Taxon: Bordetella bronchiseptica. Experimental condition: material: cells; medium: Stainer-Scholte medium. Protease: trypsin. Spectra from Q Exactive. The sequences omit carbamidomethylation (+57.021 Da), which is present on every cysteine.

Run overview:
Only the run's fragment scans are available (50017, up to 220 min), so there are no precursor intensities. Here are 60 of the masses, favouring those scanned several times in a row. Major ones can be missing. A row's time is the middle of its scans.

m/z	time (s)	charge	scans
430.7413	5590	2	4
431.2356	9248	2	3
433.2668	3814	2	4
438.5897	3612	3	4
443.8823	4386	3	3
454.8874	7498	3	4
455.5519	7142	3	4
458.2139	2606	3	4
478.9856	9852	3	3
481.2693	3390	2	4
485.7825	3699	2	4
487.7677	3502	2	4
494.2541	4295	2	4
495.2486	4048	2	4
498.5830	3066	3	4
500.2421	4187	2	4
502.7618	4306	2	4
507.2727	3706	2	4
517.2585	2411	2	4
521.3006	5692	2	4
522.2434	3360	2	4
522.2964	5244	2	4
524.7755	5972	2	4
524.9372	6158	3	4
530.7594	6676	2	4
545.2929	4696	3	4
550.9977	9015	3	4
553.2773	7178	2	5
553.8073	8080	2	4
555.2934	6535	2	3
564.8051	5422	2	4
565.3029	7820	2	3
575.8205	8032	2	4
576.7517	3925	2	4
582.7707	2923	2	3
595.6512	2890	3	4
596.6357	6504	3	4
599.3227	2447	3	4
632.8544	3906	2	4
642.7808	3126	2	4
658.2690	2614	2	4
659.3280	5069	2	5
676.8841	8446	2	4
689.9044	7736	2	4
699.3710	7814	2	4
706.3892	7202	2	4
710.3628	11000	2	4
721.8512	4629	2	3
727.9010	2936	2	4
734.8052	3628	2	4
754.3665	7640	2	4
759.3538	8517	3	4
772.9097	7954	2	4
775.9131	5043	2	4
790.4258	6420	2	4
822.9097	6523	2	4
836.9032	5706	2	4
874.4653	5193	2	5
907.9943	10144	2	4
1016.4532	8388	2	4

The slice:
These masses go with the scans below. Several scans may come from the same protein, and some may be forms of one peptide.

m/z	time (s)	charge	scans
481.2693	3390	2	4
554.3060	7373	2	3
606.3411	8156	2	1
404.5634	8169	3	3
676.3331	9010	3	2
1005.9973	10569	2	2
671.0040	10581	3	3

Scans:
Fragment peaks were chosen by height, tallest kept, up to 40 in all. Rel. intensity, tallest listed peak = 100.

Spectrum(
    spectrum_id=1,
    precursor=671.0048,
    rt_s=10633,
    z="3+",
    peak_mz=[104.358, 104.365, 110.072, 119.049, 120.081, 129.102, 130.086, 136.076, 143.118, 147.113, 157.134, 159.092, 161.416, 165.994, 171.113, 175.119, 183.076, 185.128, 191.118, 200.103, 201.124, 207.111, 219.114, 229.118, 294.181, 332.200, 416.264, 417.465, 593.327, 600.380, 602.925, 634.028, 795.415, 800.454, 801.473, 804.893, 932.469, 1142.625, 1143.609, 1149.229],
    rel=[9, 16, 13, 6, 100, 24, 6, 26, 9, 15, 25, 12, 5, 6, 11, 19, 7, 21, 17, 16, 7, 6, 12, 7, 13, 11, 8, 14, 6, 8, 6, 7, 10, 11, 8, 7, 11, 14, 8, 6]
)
Top hit: LAFASSGSGTSIHMAGELFK (prob. 90%)
Identified fragments: 147.113 = y1+ | 294.181 = y2+ | 593.327 = y5+ | 795.415 = y7+ | 932.469 = y8+ | 804.893 = y16++ | 185.128 = b2+ | 332.200 = b3+ | 129.102 = y1-H2O+ | 130.086 = y1-NH3+ | 157.134 = a2+ | 191.118 = internal AF-CO | 201.124 = internal SI | 219.114 = internal AF | 110.072 = immonium H | 120.081 = immonium F

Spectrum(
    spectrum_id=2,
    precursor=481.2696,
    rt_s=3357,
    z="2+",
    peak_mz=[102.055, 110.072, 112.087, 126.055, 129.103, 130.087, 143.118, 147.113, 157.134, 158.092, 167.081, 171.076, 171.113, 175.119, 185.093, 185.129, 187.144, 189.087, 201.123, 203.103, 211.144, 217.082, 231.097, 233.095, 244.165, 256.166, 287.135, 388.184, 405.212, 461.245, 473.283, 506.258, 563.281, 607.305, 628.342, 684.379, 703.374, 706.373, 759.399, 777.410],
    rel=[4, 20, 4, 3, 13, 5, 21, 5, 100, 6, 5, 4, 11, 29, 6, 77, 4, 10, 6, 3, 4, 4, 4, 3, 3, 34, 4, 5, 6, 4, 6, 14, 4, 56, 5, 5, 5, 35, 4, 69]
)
Top hit: ALAVTTTER (prob. 99%)
Identified fragments: 175.119 = y1+ | 405.212 = y3+ | 506.258 = y4+ | 607.305 = y5+ | 706.373 = y6+ | 777.410 = y7+ | 185.129 = b2+ | 256.166 = b3+ | 158.092 = y1-NH3+ | 287.135 = y2-NH3+ | 388.184 = y3-NH3+ | 759.399 = y7-H2O+ | 157.134 = a2+ | 143.118 = internal AV-CO | 171.113 = internal AV | 185.093 = internal TT-H2O | 201.123 = internal VT | 203.103 = internal TT | 231.097 = internal TE | 102.055 = immonium E | 112.087 = immonium R-NH3

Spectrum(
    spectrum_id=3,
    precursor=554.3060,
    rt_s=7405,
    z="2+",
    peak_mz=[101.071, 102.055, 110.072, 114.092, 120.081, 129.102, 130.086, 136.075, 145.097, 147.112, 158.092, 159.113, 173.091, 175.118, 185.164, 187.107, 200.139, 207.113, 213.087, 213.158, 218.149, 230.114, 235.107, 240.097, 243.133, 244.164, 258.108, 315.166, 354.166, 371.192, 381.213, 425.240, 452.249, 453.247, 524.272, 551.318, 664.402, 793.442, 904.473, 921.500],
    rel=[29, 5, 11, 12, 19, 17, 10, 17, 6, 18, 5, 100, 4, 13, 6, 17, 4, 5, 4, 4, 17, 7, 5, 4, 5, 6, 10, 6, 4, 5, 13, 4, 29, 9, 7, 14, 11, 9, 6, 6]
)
Top hit: SVQELVAYAK (prob. 99%)
Identified fragments: 147.112 = y1+ | 218.149 = y2+ | 381.213 = y3+ | 452.249 = y4+ | 551.318 = y5+ | 664.402 = y6+ | 793.442 = y7+ | 921.500 = y8+ | 187.107 = b2+ | 315.166 = b3+ | 129.102 = y1-H2O+ | 130.086 = y1-NH3+ | 200.139 = y2-H2O+ | 904.473 = y8-NH3+ | 159.113 = a2+ | 185.164 = internal LV-CO | 207.113 = internal AY-CO | 213.158 = internal LV | 230.114 = internal QE-CO | 235.107 = internal AY | 240.097 = internal QE-H2O | 243.133 = internal EL | 258.108 = internal QE | 371.192 = internal QEL | 101.071 = immonium Q | 102.055 = immonium E | 136.075 = immonium Y

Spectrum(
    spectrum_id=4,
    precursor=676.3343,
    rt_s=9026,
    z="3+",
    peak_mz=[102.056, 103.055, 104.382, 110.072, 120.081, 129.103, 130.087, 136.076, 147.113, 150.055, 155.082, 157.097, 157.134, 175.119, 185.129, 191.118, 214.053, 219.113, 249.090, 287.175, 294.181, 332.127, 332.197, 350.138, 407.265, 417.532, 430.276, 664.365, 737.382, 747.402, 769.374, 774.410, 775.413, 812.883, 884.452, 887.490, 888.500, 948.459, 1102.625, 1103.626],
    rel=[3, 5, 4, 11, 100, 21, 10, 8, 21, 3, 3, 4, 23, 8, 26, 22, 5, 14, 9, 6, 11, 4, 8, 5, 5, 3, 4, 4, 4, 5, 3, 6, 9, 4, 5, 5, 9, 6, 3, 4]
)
Against scan 1, this peptide measures about 15.99 Da heavier. Shared peaks include that scan's b2+, b3+, y1+ and y2+. Moved by the same mass, divided by the ion's charge: scan 1's y8+ to 948.459, y16++ to 812.883.
Top hit: LAFASSGSGTSIHM(ox)AGELFK (prob. 90%)
Identified fragments: 147.113 = y1+ | 294.181 = y2+ | 407.265 = y3+ | 664.365 = y6+ | 948.459 = y8+ | 769.374 = y15++ | 812.883 = y16++ | 185.129 = b2+ | 332.197 = b3+ | 129.103 = y1-H2O+ | 130.087 = y1-NH3+ | 747.402 = y7-CH4SO+ | 157.134 = a2+ | 191.118 = internal AF-CO | 219.113 = internal AF | 102.056 = immonium E | 110.072 = immonium H | 120.081 = immonium F

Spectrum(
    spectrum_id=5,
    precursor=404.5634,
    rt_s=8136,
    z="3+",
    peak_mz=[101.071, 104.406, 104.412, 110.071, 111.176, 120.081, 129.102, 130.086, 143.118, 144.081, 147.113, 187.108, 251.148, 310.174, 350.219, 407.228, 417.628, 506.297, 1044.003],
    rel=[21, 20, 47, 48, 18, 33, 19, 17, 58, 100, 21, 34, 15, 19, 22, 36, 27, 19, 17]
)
Top hit: AGIDVLHVPYK (prob. 90%)
Identified fragments: 147.113 = y1+ | 310.174 = y2+ | 407.228 = y3+ | 506.297 = y4+ | 129.102 = y1-H2O+ | 130.086 = y1-NH3+ | 101.071 = a2+ | 350.219 = internal VLH | 110.071 = immonium H

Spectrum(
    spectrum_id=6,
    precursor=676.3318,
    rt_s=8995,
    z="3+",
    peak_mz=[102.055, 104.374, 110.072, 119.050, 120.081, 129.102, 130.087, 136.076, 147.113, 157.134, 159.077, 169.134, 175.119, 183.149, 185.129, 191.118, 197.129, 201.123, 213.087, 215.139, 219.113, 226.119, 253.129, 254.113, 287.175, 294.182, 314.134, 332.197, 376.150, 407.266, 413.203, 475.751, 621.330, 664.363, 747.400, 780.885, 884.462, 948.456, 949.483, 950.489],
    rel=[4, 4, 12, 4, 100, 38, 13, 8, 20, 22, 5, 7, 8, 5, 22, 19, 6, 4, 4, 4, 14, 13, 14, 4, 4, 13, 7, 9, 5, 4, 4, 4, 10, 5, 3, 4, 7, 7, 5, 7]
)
The same precursor as scan 4. The peaks in common include scan 4's b2+, b3+, y1+, y2+, y3+, y6+ and y8+.
Top hit: LAFASSGSGTSIHM(ox)AGELFK (prob. 90%)
Identified fragments: 147.113 = y1+ | 294.182 = y2+ | 407.266 = y3+ | 664.363 = y6+ | 948.456 = y8+ | 185.129 = b2+ | 332.197 = b3+ | 129.102 = y1-H2O+ | 130.087 = y1-NH3+ | 747.400 = y7-CH4SO+ | 884.462 = y8-CH4SO+ | 157.134 = a2+ | 159.077 = internal AS | 191.118 = internal AF-CO | 201.123 = internal SI | 219.113 = internal AF | 102.055 = immonium E | 110.072 = immonium H | 120.081 = immonium F

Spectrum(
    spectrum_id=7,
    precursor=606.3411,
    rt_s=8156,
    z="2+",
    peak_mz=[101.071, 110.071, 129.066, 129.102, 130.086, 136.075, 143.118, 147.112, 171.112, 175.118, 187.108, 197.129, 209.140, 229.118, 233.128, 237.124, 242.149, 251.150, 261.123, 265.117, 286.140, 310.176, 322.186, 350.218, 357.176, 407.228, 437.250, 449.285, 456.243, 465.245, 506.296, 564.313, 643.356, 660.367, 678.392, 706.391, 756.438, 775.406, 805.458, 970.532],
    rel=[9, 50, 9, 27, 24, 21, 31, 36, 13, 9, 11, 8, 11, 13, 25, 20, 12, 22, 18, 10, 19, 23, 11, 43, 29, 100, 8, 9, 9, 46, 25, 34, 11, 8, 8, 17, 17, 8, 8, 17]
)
Same neutral mass as scan 5, at another charge and at about the same time. Shared peaks include scan 5's y1+, y2+, y3+ and y4+.
Top hit: AGIDVLHVPYK (prob. 99%)
Identified fragments: 147.112 = y1+ | 310.176 = y2+ | 407.228 = y3+ | 506.296 = y4+ | 643.356 = y5+ | 756.438 = y6+ | 970.532 = y8+ | 129.066 = b2+ | 242.149 = b3+ | 357.176 = b4+ | 456.243 = b5+ | 706.391 = b7+ | 805.458 = b8+ | 129.102 = y1-H2O+ | 130.086 = y1-NH3+ | 101.071 = a2+ | 678.392 = a7+ | 143.118 = internal GI-CO | 171.112 = internal GI | 197.129 = internal VP | 229.118 = internal ID | 233.128 = internal PY-CO | 251.150 = internal LH | 261.123 = internal PY | 286.140 = internal GID | 350.218 = internal VLH | 449.285 = internal VLHV | 465.245 = internal DVLH | 110.071 = immonium H | 136.075 = immonium Y

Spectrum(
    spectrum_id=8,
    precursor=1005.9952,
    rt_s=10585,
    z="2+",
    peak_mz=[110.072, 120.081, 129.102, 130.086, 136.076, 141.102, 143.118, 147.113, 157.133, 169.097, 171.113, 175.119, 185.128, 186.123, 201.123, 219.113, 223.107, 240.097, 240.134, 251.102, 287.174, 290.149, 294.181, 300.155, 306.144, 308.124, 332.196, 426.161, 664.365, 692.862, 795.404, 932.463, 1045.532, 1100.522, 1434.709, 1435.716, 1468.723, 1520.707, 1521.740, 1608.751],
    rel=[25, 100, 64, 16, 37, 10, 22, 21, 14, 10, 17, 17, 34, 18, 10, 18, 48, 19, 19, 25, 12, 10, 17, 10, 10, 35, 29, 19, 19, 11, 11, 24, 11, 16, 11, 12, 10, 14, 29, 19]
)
The same neutral mass as scan 1, in a different charge state. Recurring here: scan 1's b2+, b3+, y1+, y2+, y7+ and y8+.
Top hit: LAFASSGSGTSIHMAGELFK (prob. 90%)
Identified fragments: 147.113 = y1+ | 294.181 = y2+ | 664.365 = y6+ | 795.404 = y7+ | 932.463 = y8+ | 1434.709 = y14+ | 1521.740 = y15+ | 1608.751 = y16+ | 185.128 = b2+ | 332.196 = b3+ | 129.102 = y1-H2O+ | 130.086 = y1-NH3+ | 157.133 = a2+ | 201.123 = internal SI | 219.113 = internal AF | 290.149 = internal AFA | 300.155 = internal GEL | 306.144 = internal FAS | 110.072 = immonium H | 120.081 = immonium F | 1435.716 = y14+ isotope

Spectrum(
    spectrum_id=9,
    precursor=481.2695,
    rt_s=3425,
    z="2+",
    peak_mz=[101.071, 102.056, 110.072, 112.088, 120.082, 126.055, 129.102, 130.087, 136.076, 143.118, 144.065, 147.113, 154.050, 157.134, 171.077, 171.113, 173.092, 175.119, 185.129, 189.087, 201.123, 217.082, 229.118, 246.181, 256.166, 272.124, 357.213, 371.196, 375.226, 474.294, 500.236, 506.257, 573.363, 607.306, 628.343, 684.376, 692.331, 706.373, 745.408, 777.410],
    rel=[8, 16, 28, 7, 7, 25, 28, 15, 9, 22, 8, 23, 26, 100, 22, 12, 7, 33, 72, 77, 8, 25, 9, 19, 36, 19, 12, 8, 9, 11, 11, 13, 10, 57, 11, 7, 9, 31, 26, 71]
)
Same precursor as scan 2. Shared peaks include that scan's b2+, b3+, y1+, y4+, y5+, y6+ and y7+.
Top hit: ALAVTTTER (prob. 99%)
Identified fragments: 175.119 = y1+ | 506.257 = y4+ | 607.306 = y5+ | 706.373 = y6+ | 777.410 = y7+ | 185.129 = b2+ | 256.166 = b3+ | 157.134 = a2+ | 143.118 = internal AV-CO | 171.113 = internal AV | 201.123 = internal VT | 102.056 = immonium E | 112.088 = immonium R-NH3
Likely interfering peptide: SEGDVVEVK, 2+, precursor 481.25. Ions: 147.113 = y1+ | 217.082 = b2+ | 246.181 = y2+ | 375.226 = y3+ | 474.294 = y4+ | 573.363 = y5+ | 745.408 = y7+

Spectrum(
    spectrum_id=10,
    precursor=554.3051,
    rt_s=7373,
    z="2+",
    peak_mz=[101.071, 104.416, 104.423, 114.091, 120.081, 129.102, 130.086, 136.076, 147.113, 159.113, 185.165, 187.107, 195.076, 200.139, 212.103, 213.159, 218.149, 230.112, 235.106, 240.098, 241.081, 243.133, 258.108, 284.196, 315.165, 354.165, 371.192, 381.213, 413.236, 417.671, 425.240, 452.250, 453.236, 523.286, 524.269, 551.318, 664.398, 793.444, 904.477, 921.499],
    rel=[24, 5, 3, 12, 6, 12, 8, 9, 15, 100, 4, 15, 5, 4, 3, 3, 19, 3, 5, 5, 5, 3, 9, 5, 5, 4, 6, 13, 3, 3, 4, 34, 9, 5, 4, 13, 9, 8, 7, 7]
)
The same precursor as scan 3. Shared peaks include that scan's y1+, y2+, y3+, y4+, y5+, y6+, y7+ and y8+.
Top hit: SVQELVAYAK (prob. 99%)
Identified fragments: 147.113 = y1+ | 218.149 = y2+ | 381.213 = y3+ | 452.250 = y4+ | 551.318 = y5+ | 664.398 = y6+ | 793.444 = y7+ | 921.499 = y8+ | 187.107 = b2+ | 315.165 = b3+ | 129.102 = y1-H2O+ | 130.086 = y1-NH3+ | 200.139 = y2-H2O+ | 904.477 = y8-NH3+ | 159.113 = a2+ | 185.165 = internal LV-CO | 213.159 = internal LV | 230.112 = internal QE-CO | 235.106 = internal AY | 240.098 = internal QE-H2O | 243.133 = internal EL | 258.108 = internal QE | 284.196 = internal LVA | 371.192 = internal QEL | 413.236 = internal ELVA | 101.071 = immonium Q | 136.076 = immonium Y

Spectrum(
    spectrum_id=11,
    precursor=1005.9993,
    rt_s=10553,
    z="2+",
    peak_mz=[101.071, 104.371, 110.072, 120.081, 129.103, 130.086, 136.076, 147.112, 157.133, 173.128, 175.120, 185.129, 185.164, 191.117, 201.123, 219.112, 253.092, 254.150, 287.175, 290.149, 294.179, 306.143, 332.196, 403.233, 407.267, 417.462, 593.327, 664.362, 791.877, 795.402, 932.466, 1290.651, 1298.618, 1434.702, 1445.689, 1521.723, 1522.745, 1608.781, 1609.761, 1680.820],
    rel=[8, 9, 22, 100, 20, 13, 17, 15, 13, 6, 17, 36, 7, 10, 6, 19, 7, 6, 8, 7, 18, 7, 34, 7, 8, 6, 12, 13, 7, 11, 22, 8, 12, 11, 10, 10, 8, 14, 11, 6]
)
Same precursor as scan 8. The peaks in common include that scan's y1+, y2+, y6+, y7+, y8+, y14+, y15+ and y16+.
Top hit: LAFASSGSGTSIHMAGELFK (prob. 99%)
Identified fragments: 147.112 = y1+ | 294.179 = y2+ | 407.267 = y3+ | 593.327 = y5+ | 664.362 = y6+ | 795.402 = y7+ | 932.466 = y8+ | 1290.651 = y12+ | 1434.702 = y14+ | 1521.723 = y15+ | 1608.781 = y16+ | 185.129 = b2+ | 332.196 = b3+ | 403.233 = b4+ | 129.103 = y1-H2O+ | 130.086 = y1-NH3+ | 157.133 = a2+ | 173.128 = internal SI-CO | 191.117 = internal AF-CO | 201.123 = internal SI | 219.112 = internal AF | 290.149 = internal AFA | 306.143 = internal FAS | 110.072 = immonium H | 120.081 = immonium F

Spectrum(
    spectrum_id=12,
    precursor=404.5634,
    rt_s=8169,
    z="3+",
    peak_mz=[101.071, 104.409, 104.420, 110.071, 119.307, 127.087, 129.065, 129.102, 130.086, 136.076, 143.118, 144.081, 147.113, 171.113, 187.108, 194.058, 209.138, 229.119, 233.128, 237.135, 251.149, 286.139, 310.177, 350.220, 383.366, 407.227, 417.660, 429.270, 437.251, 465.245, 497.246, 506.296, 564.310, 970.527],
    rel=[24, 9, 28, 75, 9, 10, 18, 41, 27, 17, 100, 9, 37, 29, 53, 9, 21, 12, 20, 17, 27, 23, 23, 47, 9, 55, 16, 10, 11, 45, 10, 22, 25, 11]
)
Same precursor as scan 5. Shared peaks include scan 5's y1+, y2+, y3+ and y4+.
Top hit: AGIDVLHVPYK (prob. 99%)
Identified fragments: 147.113 = y1+ | 310.177 = y2+ | 407.227 = y3+ | 506.296 = y4+ | 970.527 = y8+ | 129.065 = b2+ | 129.102 = y1-H2O+ | 130.086 = y1-NH3+ | 101.071 = a2+ | 286.139 = internal GID | 350.220 = internal VLH | 465.245 = internal DVLH | 497.246 = internal HVPY | 110.071 = immonium H | 136.076 = immonium Y

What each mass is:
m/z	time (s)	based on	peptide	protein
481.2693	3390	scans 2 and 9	ALAVTTTER	Tripartite tricarboxylate transporter family receptor (A0ABR4R8Y7)
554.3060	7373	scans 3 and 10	SVQELVAYAK	Tripartite tricarboxylate transporter family receptor (A0ABR4R8Y7)
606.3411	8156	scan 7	AGIDVLHVPYK	Tripartite tricarboxylate transporter family receptor (A0ABR4R8Y7)
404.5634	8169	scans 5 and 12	AGIDVLHVPYK	Tripartite tricarboxylate transporter family receptor (A0ABR4R8Y7)
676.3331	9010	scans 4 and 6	LAFASSGSGTSIHM(ox)AGELFK	Tripartite tricarboxylate transporter family receptor (A0ABR4R8Y7)
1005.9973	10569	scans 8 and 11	LAFASSGSGTSIHMAGELFK	Tripartite tricarboxylate transporter family receptor (A0ABR4R8Y7)
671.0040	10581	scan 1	LAFASSGSGTSIHMAGELFK	Tripartite tricarboxylate transporter family receptor (A0ABR4R8Y7)

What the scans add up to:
- Scans 1, 2, 3, 4, 5, 6, 7, 8, 9, 10, 11 and 12: 4 peptides of Tripartite tricarboxylate transporter family receptor (L490_1500, A0ABR4R8Y7). These scans cover residues 145-154, 160-179, 182-192 and 227-235 of its 330 residues.